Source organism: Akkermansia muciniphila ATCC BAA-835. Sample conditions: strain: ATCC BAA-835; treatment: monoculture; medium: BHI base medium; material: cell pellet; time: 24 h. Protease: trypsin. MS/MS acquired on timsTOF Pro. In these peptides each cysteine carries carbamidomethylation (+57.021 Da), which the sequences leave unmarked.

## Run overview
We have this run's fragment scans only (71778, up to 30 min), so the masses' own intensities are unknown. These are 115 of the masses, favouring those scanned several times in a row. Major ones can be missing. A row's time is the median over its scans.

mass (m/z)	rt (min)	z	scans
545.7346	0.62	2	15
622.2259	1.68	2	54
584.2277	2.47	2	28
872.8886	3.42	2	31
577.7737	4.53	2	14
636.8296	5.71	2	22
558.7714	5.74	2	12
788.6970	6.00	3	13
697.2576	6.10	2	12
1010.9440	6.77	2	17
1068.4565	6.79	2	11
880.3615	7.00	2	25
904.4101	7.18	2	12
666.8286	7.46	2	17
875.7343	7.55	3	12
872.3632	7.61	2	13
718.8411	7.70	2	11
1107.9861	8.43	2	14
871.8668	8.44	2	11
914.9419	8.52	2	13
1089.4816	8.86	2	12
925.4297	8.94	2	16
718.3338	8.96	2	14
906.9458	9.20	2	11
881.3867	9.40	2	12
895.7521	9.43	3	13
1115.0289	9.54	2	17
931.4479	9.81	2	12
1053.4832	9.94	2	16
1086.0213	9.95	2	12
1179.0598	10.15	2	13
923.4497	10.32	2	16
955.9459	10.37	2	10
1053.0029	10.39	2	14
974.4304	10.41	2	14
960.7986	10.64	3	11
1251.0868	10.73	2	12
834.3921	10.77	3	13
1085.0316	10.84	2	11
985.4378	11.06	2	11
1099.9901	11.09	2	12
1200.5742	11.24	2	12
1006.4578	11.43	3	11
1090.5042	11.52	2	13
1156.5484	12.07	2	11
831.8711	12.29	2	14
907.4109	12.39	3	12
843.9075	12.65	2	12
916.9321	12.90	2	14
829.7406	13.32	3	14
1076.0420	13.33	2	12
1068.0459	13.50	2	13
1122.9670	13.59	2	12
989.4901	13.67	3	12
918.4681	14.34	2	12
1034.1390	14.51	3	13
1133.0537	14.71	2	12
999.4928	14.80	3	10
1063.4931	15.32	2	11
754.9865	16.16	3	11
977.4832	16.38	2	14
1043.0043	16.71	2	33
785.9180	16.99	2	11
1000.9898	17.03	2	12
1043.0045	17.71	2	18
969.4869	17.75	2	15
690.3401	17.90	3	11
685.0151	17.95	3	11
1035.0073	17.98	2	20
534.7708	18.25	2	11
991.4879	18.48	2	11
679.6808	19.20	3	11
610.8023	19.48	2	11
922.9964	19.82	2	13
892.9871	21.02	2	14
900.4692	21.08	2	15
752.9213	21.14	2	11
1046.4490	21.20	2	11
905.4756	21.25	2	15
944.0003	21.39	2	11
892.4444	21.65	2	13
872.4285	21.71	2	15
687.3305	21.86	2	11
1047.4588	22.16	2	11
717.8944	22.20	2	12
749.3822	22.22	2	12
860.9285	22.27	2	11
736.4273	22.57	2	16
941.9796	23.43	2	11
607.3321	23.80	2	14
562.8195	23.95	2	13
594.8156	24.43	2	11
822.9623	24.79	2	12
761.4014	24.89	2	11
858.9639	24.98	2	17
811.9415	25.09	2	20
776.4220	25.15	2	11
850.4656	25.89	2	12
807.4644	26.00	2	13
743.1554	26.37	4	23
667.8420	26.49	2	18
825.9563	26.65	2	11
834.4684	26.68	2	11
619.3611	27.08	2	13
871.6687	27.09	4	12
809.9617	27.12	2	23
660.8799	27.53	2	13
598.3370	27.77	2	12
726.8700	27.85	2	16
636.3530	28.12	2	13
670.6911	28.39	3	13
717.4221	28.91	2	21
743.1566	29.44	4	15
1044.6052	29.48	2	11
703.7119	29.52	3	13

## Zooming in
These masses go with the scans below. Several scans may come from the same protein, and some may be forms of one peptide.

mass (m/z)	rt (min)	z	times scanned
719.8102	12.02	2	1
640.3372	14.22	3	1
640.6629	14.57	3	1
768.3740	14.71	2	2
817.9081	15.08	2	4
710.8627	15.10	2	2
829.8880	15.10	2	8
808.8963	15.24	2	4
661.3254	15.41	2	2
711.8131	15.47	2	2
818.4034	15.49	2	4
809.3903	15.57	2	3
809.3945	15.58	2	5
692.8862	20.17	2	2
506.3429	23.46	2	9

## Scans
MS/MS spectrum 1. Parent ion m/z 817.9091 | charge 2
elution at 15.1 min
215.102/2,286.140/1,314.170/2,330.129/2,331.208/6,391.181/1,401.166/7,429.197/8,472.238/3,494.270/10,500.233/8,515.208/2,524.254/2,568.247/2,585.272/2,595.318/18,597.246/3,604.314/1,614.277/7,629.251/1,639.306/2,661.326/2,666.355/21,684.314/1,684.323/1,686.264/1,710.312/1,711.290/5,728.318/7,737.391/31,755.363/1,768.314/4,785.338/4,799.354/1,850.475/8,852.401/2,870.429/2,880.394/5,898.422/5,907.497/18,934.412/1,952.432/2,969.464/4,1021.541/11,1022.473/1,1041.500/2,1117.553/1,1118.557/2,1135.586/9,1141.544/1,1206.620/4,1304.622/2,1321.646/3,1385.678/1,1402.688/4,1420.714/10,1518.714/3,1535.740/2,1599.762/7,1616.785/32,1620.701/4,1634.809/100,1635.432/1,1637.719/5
Annotated peaks:
mz,ion
215.102,b2
286.140,VDA internal
314.170,b3
330.129,DVD internal
331.208,y3
401.166,DVDA internal
429.197,b4
472.238,a5
494.270,y4
500.233,b5
595.318,y5
597.246,b6-NH3
614.277,b6
661.326,y13^2
666.355,y6
710.312,b7-H2O
711.290,b7-NH3
728.318,b7
737.391,y7
768.314,b8-NH3
785.338,b8
850.475,y8
870.429,a9
898.422,b9
907.497,y9
952.432,b10-NH3
969.464,b10
1021.541,y10
1118.557,y11-NH3
1135.586,y11
1141.544,b12
1206.620,y12
1321.646,y13
1420.714,y14
1518.714,y15-NH3
1535.740,y15
1634.809,prec
Rank 1: VDVDANNGLAATYGVR (99%)

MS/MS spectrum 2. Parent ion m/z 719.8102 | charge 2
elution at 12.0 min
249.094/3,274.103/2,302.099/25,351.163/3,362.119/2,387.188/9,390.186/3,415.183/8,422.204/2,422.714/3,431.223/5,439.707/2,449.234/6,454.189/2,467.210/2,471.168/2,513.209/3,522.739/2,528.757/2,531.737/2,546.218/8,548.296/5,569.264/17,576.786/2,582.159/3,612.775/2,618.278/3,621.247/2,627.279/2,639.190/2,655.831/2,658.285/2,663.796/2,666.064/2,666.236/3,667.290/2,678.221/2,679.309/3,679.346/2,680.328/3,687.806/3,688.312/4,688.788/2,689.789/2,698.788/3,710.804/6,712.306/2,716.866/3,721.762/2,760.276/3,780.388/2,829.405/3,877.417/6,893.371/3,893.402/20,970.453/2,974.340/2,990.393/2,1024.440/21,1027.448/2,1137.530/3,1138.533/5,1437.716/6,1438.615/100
Annotated peaks:
mz,ion
274.103,a3
302.099,b3
387.188,a4
415.183,b4
431.223,y5-H2O
449.234,y5
548.296,y6
569.264,y11^2
679.346,y7
710.804,prec-H2O^2
760.276,b7
780.388,y8
877.417,y9
990.393,b9
1024.440,y10
1137.530,y11
1438.615,prec
Rank 1: DGEIM[Oxidation]D[Dehydrated]TMVGASSK (75%) or DGEIM[Oxidation]DT[Dehydrated]MVGASSK (10%)

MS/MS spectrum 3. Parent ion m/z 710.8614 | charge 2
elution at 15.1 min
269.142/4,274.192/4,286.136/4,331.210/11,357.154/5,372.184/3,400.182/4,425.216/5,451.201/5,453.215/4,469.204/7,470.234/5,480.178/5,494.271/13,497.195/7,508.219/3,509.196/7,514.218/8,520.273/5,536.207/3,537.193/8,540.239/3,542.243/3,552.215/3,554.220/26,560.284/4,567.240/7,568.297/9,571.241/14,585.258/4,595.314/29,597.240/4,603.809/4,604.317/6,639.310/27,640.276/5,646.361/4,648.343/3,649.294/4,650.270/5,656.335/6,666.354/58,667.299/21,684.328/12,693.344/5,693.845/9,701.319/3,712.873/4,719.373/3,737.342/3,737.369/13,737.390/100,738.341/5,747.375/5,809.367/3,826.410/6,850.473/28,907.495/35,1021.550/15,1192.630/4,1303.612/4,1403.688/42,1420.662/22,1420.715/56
Compared with scan 1, the neutral mass is about 214.10 Da lighter. Shared peaks include scan 1's y3, y4, y5, y6, y7, y8, y9 and y10. Shifted by that mass: scan 1's b5 to 286.136 (b3 here), b6 to 400.182 (b4 here), b7 to 514.218 (b5 here), b8 to 571.241 (b6 here), b9 to 684.328 (b7 here).
Annotated peaks:
mz,ion
274.192,y2
286.136,b3
331.210,y3
372.184,a4
400.182,b4
494.271,y4
497.195,b5-NH3
514.218,b5
554.220,b6-NH3
568.297,y11^2
571.241,b6
595.314,y5
603.809,y12^2
648.343,y6-H2O
656.335,a7
666.354,y6
667.299,b7-NH3
684.328,b7
719.373,y7-H2O
737.369,b8-H2O
737.390,y7
738.341,b8-NH3
809.367,b9-NH3
826.410,b9
850.473,y8
907.495,y9
1021.550,y10
1420.715,prec
Rank 1: VDANNGLAATYGVR (99%)

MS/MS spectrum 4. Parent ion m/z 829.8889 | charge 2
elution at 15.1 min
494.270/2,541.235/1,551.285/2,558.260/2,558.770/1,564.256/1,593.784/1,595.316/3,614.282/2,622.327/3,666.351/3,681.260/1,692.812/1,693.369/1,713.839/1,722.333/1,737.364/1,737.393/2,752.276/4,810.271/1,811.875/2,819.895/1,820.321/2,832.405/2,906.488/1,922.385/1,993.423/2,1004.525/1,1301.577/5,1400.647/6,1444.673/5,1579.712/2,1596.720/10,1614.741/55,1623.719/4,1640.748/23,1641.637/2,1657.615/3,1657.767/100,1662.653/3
Annotated peaks:
mz,ion
494.270,y4
595.316,y5
666.351,y6
713.839,y14-H2O^2
737.393,y7
752.276,b7
922.385,b9
993.423,b10
1004.525,y10-NH3
1444.673,y14
Rank 1: VDVDANNGLAATYGVR, carrying an aluminium ion in place of three protons (+23.958 Da) at an undetermined site (40%)

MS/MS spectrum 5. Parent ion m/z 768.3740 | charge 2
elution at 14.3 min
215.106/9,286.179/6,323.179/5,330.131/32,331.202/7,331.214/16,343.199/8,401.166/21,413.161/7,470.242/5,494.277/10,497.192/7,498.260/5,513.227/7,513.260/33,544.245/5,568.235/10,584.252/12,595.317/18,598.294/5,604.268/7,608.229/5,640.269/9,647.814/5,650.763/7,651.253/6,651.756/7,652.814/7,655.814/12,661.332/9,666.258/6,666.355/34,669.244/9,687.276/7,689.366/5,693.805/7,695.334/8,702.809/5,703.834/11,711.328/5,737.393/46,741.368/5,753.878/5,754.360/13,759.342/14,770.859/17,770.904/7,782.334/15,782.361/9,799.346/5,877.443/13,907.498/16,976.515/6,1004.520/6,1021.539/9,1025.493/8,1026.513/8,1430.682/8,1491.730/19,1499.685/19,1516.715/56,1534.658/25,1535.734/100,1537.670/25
Relative to scan 1, this peptide measures about 99.07 Da lighter. The peaks in common include scan 1's y3, y4, y5, y6, y7, y9, y10 and y13^2. Moved by the same mass: that scan's b3 to 215.106 (b2 here), b4 to 330.131 (b3 here), b5 to 401.166 (b4 here), b9 to 799.346 (b8 here).
Annotated peaks:
mz,ion
215.106,b2
330.131,b3
331.214,y3
401.166,b4
494.277,y4
497.192,b5-H2O
595.317,y5
652.814,y13-NH3^2
661.332,y13^2
666.355,y6
669.244,b7-NH3
737.393,y7
782.334,b8-NH3
799.346,b8
907.498,y9
1004.520,y10-NH3
1021.539,y10
1535.734,prec
Rank 1: DVDANNGLAATYGVR (99%)

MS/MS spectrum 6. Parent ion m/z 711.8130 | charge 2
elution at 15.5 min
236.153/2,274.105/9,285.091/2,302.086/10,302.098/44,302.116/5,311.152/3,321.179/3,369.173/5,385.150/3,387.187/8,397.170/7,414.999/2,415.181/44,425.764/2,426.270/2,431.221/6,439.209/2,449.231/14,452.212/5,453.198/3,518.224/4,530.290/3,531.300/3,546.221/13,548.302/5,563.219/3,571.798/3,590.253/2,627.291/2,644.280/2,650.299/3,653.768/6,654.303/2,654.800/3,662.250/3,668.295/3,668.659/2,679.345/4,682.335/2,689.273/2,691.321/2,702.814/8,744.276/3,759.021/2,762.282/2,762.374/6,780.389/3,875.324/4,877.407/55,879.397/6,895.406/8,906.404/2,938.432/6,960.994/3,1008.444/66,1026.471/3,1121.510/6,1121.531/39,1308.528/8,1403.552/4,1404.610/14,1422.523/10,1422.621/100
Annotated peaks:
mz,ion
274.105,a3
302.098,b3
321.179,y3
387.187,a4
397.170,b4-H2O
415.181,b4
431.221,y5-H2O
439.209,y9^2
449.231,y5
518.224,a5
530.290,y6-H2O
546.221,b5
548.302,y6
654.303,y13^2
654.800,y13^2+i
679.345,y7
702.814,prec-H2O^2
744.276,b7
762.374,y8-H2O
780.389,y8
875.324,b8
877.407,y9
1008.444,y10
1121.531,y11
1422.621,prec
Rank 1: DGEIMD[Dehydrated]TMVGASSK (50%) or DGEIMDT[Dehydrated]MVGASSK (35%)

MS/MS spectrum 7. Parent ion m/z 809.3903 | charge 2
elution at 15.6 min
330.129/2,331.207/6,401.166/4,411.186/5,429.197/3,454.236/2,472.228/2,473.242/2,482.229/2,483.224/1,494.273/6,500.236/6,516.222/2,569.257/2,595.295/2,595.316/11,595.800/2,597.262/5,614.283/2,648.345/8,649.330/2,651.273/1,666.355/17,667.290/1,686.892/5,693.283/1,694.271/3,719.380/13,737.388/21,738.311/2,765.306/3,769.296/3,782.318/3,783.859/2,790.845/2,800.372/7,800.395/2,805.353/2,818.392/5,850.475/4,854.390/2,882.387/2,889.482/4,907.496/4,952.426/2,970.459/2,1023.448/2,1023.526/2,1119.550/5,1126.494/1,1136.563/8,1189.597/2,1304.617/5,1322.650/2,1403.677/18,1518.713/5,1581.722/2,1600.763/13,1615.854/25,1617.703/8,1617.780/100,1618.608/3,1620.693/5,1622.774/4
Relative to scan 1, the neutral mass is about 17.04 Da lighter. The peaks in common include scan 1's b6, y3, y4, y5, y6, y7, y8 and y9. Moved by the same mass: scan 1's b10 to 952.426, y12 to 1189.597, y13 to 1304.617, y14 to 1403.677, y15 to 1518.713.
Annotated peaks:
mz,ion
330.129,DVD internal
331.207,y3
401.166,DVDA internal
411.186,b4-H2O
429.197,b4
482.229,b5-H2O
494.273,y4
500.236,b5
595.295,y12^2
595.316,y5
595.800,y12^2+i
597.262,b6-NH3
614.283,b6
648.345,y6-H2O
649.330,y6-NH3
666.355,y6
693.283,b7-H2O
694.271,b7-NH3
719.380,y7-H2O
737.388,y7
800.395,prec-H2O^2
850.475,y8
889.482,y9-H2O
907.496,y9
952.426,b10
1189.597,y12
1304.617,y13
1403.677,y14
1518.713,y15
1617.780,prec
Rank 1: VDVDANN[Ammonia-loss]GLAATYGVR (60%) or VDVDAN[Ammonia-loss]NGLAATYGVR (15%)

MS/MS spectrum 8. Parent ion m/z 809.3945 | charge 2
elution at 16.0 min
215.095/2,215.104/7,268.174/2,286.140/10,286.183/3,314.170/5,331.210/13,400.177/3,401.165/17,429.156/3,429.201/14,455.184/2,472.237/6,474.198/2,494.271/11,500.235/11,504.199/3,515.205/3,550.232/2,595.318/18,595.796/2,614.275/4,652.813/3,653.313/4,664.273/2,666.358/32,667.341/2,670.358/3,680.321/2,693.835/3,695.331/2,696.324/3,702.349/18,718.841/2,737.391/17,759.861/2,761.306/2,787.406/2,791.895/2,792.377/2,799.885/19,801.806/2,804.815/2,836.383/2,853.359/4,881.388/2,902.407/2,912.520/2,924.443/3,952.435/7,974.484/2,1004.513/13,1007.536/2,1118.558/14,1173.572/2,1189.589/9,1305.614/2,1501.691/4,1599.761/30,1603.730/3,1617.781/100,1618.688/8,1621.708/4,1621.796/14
Compared with scan 1, the neutral mass is about 17.03 Da lighter. Recurring here: scan 1's b4, b5, b6, y3, y4, y5, y6 and y7. Shifted by that mass: scan 1's b9 to 881.388, b10 to 952.435, y10 to 1004.513, y11 to 1118.558, y12 to 1189.589.
Annotated peaks:
mz,ion
215.104,b2
286.140,VDA internal
314.170,b3
331.210,y3
401.165,DVDA internal
429.201,b4
472.237,a5
494.271,y4
500.235,b5
595.318,y5
614.275,b6
652.813,y13^2
653.313,y13^2+i
666.358,y6
693.835,y14-NH3^2
702.349,y14^2
737.391,y7
759.861,y15^2
881.388,b9
924.443,a10
952.435,b10
1004.513,y10
1118.558,y11
1189.589,y12
1501.691,y15-NH3
1617.781,prec
Rank 1: VDVDANN[Ammonia-loss]GLAATYGVR (70%)

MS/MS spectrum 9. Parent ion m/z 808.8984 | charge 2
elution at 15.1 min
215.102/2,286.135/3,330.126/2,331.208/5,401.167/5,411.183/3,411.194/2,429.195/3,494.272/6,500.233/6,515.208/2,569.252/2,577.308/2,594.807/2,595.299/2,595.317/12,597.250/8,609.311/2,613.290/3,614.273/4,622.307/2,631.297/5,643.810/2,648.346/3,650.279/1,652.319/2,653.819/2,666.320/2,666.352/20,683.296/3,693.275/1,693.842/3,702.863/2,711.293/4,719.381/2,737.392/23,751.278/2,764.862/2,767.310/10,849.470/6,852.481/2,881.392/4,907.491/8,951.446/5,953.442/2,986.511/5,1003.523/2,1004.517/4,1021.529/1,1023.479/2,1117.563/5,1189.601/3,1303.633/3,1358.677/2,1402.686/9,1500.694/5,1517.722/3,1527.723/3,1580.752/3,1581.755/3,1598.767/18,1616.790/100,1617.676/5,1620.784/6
Annotated peaks: no assignments
Rank 1: unassigned

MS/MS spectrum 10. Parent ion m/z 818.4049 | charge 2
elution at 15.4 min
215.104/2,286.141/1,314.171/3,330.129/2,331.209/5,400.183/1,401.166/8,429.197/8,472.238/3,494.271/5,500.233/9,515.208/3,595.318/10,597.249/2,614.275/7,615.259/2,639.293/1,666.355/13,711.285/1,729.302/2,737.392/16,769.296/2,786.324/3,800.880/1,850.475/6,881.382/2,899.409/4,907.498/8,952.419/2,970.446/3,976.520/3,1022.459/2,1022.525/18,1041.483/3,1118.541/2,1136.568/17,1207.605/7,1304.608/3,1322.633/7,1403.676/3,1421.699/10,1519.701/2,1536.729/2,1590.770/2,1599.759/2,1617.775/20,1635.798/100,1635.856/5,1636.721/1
Against scan 1, this peptide measures about 0.99 Da heavier. Recurring here: that scan's b6, y3, y4, y5, y6, y7, y8 and y9. Shifted by that mass: that scan's b7 to 729.302, b8 to 786.324, b9 to 899.409, b10 to 970.446, y10 to 1022.525.
Annotated peaks:
mz,ion
215.104,b2
286.141,VDA internal
314.171,b3
330.129,DVD internal
331.209,y3
400.183,VDAN internal
401.166,DVDA internal
429.197,b4
472.238,a5
494.271,y4
500.233,b5
595.318,y5
597.249,b6-NH3
614.275,b6
666.355,y6
729.302,b7
737.392,y7
769.296,b8-NH3
786.324,b8
850.475,y8
899.409,b9
907.498,y9
970.446,b10
1022.525,y10
1041.483,b11
1136.568,y11
1207.605,y12
1322.633,y13
1403.676,y14-H2O
1421.699,y14
1519.701,y15-NH3
1536.729,y15
1635.798,prec
Rank 1: VDVDANN[Deamidated]GLAATYGVR (99%)

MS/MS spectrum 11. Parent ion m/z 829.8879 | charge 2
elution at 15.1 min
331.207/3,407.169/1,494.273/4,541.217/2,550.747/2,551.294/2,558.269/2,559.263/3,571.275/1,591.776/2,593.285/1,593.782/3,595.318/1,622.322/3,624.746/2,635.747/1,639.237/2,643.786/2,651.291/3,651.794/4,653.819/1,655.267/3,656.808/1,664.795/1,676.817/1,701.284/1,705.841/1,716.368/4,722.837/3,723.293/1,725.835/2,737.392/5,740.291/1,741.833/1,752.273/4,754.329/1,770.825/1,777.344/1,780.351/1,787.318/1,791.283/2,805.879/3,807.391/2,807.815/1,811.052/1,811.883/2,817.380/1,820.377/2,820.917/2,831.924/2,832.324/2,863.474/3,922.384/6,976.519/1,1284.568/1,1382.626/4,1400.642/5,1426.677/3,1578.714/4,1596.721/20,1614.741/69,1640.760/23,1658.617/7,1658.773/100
Annotated peaks:
mz,ion
331.207,y3
494.273,y4
595.318,y5
737.392,y7
752.273,b7
780.351,y15^2
791.283,b8-H2O
922.384,b9
1658.773,prec
Rank 1: VDVDANNGLAATYGVR plus an aluminium ion in place of three protons (+23.958 Da), site not determined (40%)

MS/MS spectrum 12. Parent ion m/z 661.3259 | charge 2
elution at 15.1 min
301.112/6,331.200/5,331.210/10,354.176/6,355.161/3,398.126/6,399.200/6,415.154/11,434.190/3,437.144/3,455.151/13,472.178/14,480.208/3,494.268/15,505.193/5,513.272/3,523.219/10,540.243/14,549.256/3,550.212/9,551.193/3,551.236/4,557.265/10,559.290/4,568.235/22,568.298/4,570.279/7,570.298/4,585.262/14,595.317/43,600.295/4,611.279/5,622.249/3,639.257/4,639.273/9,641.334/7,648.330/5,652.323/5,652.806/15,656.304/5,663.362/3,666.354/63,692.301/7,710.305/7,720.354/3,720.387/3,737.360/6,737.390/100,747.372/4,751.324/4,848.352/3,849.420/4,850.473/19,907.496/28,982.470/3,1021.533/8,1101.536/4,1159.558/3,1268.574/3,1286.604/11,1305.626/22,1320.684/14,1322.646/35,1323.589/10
Compared with scan 3, the neutral mass is about 99.07 Da lighter. Recurring here: scan 3's y4, y5, y6, y7, y8, y9, y10 and y11^2. Moved by the same mass: that scan's b4 to 301.112 (b3 here), b5 to 415.154 (b4 here), b6 to 472.178 (b5 here), b7 to 585.262 (b6 here).
Annotated peaks:
mz,ion
301.112,b3
331.210,y3
398.126,b4-NH3
399.200,NNGL internal
415.154,b4
455.151,b5-NH3
472.178,b5
494.268,y4
557.265,a6
559.290,y11-H2O^2
568.235,b6-NH3
568.298,y11^2
585.262,b6
595.317,y5
639.273,b7-NH3
652.323,prec-H2O^2
652.806,prec-NH3^2
656.304,b7
666.354,y6
710.305,b8-NH3
720.354,y7-NH3
737.390,y7
850.473,y8
907.496,y9
1021.533,y10
Rank 1: DANNGLAATYGVR (99%)

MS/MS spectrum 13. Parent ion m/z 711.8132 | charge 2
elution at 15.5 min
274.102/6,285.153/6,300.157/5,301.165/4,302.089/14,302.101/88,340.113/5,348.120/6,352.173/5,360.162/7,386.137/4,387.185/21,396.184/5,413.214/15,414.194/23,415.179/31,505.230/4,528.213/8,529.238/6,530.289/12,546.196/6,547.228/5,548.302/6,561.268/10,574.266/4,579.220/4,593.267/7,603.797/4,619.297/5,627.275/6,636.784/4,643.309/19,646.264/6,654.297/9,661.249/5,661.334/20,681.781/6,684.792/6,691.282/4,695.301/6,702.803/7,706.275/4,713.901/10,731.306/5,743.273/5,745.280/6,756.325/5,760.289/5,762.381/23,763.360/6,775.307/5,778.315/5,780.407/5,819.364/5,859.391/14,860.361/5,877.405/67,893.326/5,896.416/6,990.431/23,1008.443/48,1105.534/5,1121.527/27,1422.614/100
Annotated peaks:
mz,ion
274.102,a3
285.153,y3-H2O
300.157,GEI internal
302.101,b3
348.120,MDT internal
387.185,a4
413.214,y5-H2O
414.194,y5-NH3
415.179,b4
528.213,b5-H2O
530.289,y6
561.268,y11^2
654.297,y13^2
661.249,b6
661.334,y7
702.803,prec-H2O^2
762.381,y8
859.391,y9-H2O
877.405,y9
893.326,b8
990.431,y10-H2O
1008.443,y10
1121.527,y11
1422.614,prec
Rank 1: DGEIMDTMVGASS[Dehydrated]K (45%) or DGEIMDTMVGAS[Dehydrated]SK (45%)

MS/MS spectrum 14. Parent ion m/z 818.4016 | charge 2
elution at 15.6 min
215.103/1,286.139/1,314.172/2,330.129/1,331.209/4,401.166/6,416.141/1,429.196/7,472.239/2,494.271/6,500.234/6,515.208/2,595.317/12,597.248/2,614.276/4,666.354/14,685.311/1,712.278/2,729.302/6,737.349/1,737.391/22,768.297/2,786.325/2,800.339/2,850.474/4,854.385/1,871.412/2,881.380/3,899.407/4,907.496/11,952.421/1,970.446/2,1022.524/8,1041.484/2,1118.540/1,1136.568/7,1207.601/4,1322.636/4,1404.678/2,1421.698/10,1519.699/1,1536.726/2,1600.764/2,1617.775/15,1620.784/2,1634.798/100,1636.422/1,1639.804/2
Same precursor as scan 10 and at about the same time. Shared peaks include scan 10's y8, y9, y10, y11, y12, y13, y14 and y15.
Annotated peaks:
mz,ion
215.103,b2
286.139,VDA internal
314.172,b3
330.129,DVD internal
331.209,y3
401.166,DVDA internal
416.141,DANN[Deamidated] internal
429.196,b4
472.239,a5
494.271,y4
500.234,b5
595.317,y5
597.248,b6-NH3
614.276,b6
666.354,y6
712.278,b7-NH3
729.302,b7
737.391,y7
786.325,b8
850.474,y8
871.412,a9
899.407,b9
907.496,y9
970.446,b10
1022.524,y10
1041.484,b11
1136.568,y11
1207.601,y12
1322.636,y13
1404.678,y14-NH3
1421.698,y14
1519.699,y15-NH3
1536.726,y15
Rank 1: VDVDANN[Deamidated]GLAATYGVR (99%)

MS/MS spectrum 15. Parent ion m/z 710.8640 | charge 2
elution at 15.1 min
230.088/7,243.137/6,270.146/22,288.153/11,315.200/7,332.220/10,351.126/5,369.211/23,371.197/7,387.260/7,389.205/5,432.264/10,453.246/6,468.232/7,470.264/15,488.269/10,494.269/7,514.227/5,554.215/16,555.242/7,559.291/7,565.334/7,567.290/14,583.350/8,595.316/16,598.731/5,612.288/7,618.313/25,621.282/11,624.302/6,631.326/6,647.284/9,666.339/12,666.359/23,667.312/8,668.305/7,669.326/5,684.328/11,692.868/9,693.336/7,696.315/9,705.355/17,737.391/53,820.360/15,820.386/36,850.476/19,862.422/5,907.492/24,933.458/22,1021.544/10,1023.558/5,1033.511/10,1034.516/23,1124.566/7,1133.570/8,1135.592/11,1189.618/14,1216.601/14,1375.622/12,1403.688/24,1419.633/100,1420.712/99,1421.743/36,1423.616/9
Same precursor as scan 3 and at about the same time. Shared peaks include scan 3's b7, y4, y5, y6, y7, y8, y9 and y10.
Annotated peaks:
mz,ion
494.269,y4
514.227,b5
554.215,b6-NH3
559.291,y11-H2O^2
595.316,y5
666.359,y6
667.312,b7-NH3
684.328,b7
737.391,y7
850.476,y8
907.492,y9
1021.544,y10
1135.592,y11
1189.618,y12-NH3
1420.712,prec
Rank 1: VDANNGLAATYGVR (99%)

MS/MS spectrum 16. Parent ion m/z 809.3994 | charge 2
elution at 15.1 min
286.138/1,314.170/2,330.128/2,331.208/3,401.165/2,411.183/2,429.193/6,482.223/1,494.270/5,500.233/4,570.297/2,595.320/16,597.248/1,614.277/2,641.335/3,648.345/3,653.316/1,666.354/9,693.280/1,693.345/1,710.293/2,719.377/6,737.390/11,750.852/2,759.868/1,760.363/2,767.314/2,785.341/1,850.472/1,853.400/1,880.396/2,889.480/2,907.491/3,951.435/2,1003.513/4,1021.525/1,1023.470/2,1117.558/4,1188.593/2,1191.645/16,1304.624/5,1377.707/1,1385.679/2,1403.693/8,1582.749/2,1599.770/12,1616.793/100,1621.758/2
Annotated peaks:
mz,ion
286.138,VDA internal
314.170,b3
330.128,DVD internal
331.208,y3
401.165,DVDA internal
411.183,b4-H2O
429.193,b4
482.223,b5-H2O
494.270,y4
500.233,b5
595.320,y5
597.248,b6
648.345,y6-H2O
666.354,y6
693.280,b7-H2O
693.345,y14-H2O^2
719.377,y7-H2O
737.390,y7
750.852,y15-H2O^2
759.868,y15^2
760.363,y15^2+i
850.472,y8
889.480,y9-H2O
907.491,y9
1003.513,y10-H2O
1021.525,y10
1023.470,b11
1304.624,y13
1385.679,y14-H2O
1403.693,y14
Rank 1: VDVDAN[Ammonia-loss]NGLAATYGVR (40%) or VDVDANN[Ammonia-loss]GLAATYGVR (35%)

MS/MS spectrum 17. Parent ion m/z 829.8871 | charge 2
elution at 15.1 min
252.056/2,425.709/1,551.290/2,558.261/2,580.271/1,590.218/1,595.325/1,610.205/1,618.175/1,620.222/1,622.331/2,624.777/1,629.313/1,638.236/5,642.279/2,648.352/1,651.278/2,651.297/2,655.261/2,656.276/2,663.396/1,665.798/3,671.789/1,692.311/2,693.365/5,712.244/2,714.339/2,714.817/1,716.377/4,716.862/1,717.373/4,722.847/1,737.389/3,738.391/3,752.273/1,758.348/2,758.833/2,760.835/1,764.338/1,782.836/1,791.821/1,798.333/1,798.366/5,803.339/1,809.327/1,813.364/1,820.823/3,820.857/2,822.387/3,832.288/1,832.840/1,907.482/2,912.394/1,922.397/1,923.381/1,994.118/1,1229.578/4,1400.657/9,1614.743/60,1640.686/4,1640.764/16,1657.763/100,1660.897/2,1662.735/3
Annotated peaks: no assignments
Rank 1: unknown

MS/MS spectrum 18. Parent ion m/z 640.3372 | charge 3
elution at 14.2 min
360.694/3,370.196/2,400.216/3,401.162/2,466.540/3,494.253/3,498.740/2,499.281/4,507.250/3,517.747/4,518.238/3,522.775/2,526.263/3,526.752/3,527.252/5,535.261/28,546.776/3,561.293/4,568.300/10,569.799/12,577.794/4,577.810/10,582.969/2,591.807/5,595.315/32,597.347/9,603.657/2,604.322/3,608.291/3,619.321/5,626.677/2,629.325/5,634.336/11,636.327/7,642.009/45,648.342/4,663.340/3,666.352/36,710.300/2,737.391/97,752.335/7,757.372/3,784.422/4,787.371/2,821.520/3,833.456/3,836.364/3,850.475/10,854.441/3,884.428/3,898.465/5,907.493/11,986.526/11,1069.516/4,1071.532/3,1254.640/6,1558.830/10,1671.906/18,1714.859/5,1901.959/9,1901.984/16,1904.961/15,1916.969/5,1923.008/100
Relative to scan 1, the neutral mass is about 284.19 Da heavier. Shared peaks include that scan's y5, y6, y7, y8 and y9. Shifted by that mass: scan 1's b2 to 499.281 (b5 here), b5 to 784.422 (b8 here), b6 to 898.465 (b9 here), b8 to 1069.516 (b11 here).
Annotated peaks:
mz,ion
360.694,y7-NH3^2
400.216,GKVD internal
401.162,DVDA internal
499.281,b5
526.263,b11-H2O^2
526.752,b11-NH3^2
535.261,b11^2
568.300,y11^2
591.807,b12^2
595.315,y5
634.336,prec-H2O^3
648.342,y6-H2O
666.352,y6
737.391,y7
784.422,b8
833.456,y8-NH3
850.475,y8
898.465,b9
907.493,y9
1069.516,b11
Rank 1: VGKVDVDANNGLAATYGVR (90%)

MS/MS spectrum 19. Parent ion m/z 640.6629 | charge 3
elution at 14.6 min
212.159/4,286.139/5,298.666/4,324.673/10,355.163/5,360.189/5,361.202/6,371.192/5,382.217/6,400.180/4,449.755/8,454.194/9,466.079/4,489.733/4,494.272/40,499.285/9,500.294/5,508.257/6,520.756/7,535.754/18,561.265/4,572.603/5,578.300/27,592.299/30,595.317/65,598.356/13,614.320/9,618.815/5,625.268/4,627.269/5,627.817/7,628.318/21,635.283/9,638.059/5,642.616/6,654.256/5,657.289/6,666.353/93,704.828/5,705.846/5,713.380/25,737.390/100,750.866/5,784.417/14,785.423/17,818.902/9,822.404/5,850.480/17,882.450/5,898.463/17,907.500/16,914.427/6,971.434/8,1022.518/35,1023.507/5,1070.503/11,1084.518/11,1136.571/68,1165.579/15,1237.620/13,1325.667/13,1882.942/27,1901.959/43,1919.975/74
Relative to scan 18, the neutral mass is about 0.98 Da heavier. Recurring here: scan 18's b5, b8, b9, y5, y6, y7, y8 and y9. Shifted by that mass, divided by the ion's charge: that scan's b11 to 1070.503, b11^2 to 535.754, b12^2 to 592.299.
Annotated peaks:
mz,ion
286.139,VDA internal
324.673,y6-H2O^2
360.189,y7-H2O^2
400.180,VDAN internal
494.272,y4
499.285,b5
535.754,b11^2
578.300,y5-NH3
592.299,b12^2
595.317,y5
598.356,b6
618.815,b13-H2O^2
627.817,b13^2
666.353,y6
713.380,b7
737.390,y7
784.417,b8
850.480,y8
882.450,y17^2
898.463,b9
907.500,y9
1022.518,y10
1070.503,b11
1136.571,y11
1165.579,b12-H2O
1237.620,b13-NH3
1325.667,b14
1919.975,prec
Rank 1: VGKVDVDANN[Deamidated]GLAATYGVR (99%)

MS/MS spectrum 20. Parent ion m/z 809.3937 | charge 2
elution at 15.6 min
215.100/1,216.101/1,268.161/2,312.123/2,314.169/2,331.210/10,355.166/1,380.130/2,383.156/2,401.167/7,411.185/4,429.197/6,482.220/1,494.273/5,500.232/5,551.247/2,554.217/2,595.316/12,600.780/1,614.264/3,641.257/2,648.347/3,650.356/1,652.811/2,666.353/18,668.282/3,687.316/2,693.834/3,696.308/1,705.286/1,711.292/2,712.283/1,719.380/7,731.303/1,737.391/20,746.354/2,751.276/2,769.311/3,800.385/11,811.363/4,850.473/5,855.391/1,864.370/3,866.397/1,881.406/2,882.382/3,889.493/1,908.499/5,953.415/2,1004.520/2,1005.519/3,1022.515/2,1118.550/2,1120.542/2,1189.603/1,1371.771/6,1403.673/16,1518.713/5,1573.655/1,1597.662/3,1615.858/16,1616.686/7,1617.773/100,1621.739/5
Relative to scan 1, this peptide measures about 17.03 Da lighter. Shared peaks include scan 1's b5, b6, y3, y4, y5, y6, y7 and y8. Shifted by that mass: scan 1's b7 to 711.292, b9 to 881.406, y10 to 1004.520, y11 to 1118.550, y12 to 1189.603.
Annotated peaks:
mz,ion
215.100,b2
314.169,b3
331.210,y3
401.167,DVDA internal
411.185,b4-H2O
429.197,b4
482.220,b5-H2O
494.273,y4
500.232,b5
595.316,y5
614.264,b6
648.347,y6-H2O
652.811,y13^2
666.353,y6
693.834,y14-NH3^2
711.292,b7
719.380,y7-H2O
737.391,y7
751.276,b8-NH3
800.385,prec-H2O^2
850.473,y8
864.370,b9-NH3
881.406,b9
889.493,y9-H2O
1004.520,y10
1118.550,y11
1189.603,y12
1403.673,y14
1518.713,y15
1617.773,prec
Rank 1: VDVDANN[Ammonia-loss]GLAATYGVR (65%) or VDVDAN[Ammonia-loss]NGLAATYGVR (10%)

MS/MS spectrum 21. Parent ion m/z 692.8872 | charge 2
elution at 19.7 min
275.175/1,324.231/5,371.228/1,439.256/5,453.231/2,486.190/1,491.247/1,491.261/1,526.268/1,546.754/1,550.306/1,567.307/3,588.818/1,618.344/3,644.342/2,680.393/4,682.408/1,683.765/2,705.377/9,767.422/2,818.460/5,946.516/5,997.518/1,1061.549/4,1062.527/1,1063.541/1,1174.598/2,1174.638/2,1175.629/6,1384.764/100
Annotated peaks:
mz,ion
275.175,y3
324.231,b3
371.228,y4-NH3
439.256,b4
567.307,b5
618.344,y6
680.393,b6
705.377,y7
767.422,b7
818.460,y8
946.516,y9
997.518,b9
1061.549,y10
1174.638,y11
1384.764,prec
Rank 1: PIIDQLSTELAGK (99%)

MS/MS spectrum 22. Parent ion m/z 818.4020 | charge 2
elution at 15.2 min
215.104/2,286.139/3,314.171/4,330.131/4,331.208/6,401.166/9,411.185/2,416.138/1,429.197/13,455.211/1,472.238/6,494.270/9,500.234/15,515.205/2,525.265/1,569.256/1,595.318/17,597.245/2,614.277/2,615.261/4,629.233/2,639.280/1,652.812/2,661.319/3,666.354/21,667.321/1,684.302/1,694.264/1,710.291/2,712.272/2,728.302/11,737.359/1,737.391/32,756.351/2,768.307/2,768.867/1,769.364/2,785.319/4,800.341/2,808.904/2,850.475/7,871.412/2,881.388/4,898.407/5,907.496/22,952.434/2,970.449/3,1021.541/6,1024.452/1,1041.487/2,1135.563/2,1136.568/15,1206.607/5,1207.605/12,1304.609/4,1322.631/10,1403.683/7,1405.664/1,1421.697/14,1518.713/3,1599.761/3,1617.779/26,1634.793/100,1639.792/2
Same precursor as scan 14 and at about the same time. A modification may sit on another residue here, which would move the fragments between the two sites. Recurring here: scan 14's y6, y7, y8, y9, y11, y12, y13 and y14.
Annotated peaks:
mz,ion
215.104,b2
286.139,VDA internal
314.171,b3
330.131,DVD internal
331.208,y3
401.166,DVDA internal
411.185,b4-H2O
416.138,DAN[Deamidated]N internal
429.197,b4
472.238,a5
494.270,y4
500.234,b5
595.318,y5
597.245,b6-H2O
615.261,b6
652.812,y13-H2O^2
666.354,y6
712.272,b7-NH3
737.391,y7
768.307,b8-H2O
768.867,y15^2
769.364,y15^2+i
850.475,y8
907.496,y9
952.434,b10-H2O
970.449,b10
1021.541,y10
1024.452,b11-NH3
1041.487,b11
1136.568,y11
1207.605,y12
1304.609,y13-H2O
1322.631,y13
1403.683,y14-H2O
1421.697,y14
1518.713,y15-H2O
Rank 1: VDVDAN[Deamidated]NGLAATYGVR (85%) or VDVDANN[Deamidated]GLAATYGVR (10%)

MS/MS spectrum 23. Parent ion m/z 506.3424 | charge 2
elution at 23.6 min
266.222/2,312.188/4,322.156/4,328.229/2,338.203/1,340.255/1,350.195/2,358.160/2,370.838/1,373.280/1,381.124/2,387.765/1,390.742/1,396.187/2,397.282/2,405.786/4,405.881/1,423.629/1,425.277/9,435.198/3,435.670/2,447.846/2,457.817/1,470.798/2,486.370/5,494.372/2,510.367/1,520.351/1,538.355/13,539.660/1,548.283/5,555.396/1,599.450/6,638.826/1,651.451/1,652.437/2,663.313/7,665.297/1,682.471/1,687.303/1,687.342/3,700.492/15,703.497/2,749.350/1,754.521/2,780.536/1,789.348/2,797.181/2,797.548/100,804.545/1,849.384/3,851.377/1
Annotated peaks:
mz,ion
312.188,b3
373.280,y3
425.277,IPTL internal
486.370,y4
538.355,PTLLI internal
599.450,y5
700.492,y6
780.536,y7-NH3
797.548,y7
Rank 1: TIPTLLIIK (98%)

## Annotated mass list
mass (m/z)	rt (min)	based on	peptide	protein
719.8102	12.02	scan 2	DGEIM[Oxidation]D[Dehydrated]TMVGASSK (site uncertain)	Thioredoxin (B2UPZ3)
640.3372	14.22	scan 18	VGKVDVDANNGLAATYGVR	Thioredoxin (B2UPZ3)
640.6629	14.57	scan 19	VGKVDVDANN[Deamidated]GLAATYGVR	Thioredoxin (B2UPZ3)
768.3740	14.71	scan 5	DVDANNGLAATYGVR	Thioredoxin (B2UPZ3)
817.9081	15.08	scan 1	VDVDANNGLAATYGVR	Thioredoxin (B2UPZ3)
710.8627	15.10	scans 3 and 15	VDANNGLAATYGVR	Thioredoxin (B2UPZ3)
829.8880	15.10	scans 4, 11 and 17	VDVDANNGLAATYGVR and an aluminium ion in place of three protons (+23.958 Da), position not fixed by the fragments (only a guess)	Thioredoxin (B2UPZ3), if the peptide is right
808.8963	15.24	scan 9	unknown	-
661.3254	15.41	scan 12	DANNGLAATYGVR	Thioredoxin (B2UPZ3)
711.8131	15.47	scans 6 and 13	DGEIMD[Dehydrated]TMVGASSK (site uncertain)	Thioredoxin (B2UPZ3)
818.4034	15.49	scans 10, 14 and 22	VDVDANN[Deamidated]GLAATYGVR	Thioredoxin (B2UPZ3)
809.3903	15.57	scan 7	VDVDANN[Ammonia-loss]GLAATYGVR (uncertain)	Thioredoxin (B2UPZ3), if the peptide is right
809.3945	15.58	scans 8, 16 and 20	VDVDANN[Ammonia-loss]GLAATYGVR (uncertain)	Thioredoxin (B2UPZ3), if the peptide is right
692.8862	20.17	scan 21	PIIDQLSTELAGK	Thioredoxin (B2UPZ3)
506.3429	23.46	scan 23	TIPTLLIIK	Thioredoxin (B2UPZ3)

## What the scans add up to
- Scans 1, 2, 3, 5, 6, 10, 12, 13, 14, 15, 18, 19, 21, 22 and 23: 8 peptides of Thioredoxin (Amuc_0691, B2UPZ3). These scans cover residues 38-50 and 53-94 of its 105 residues. Scans 4, 7, 8, 11, 16 and 20 may belong here too.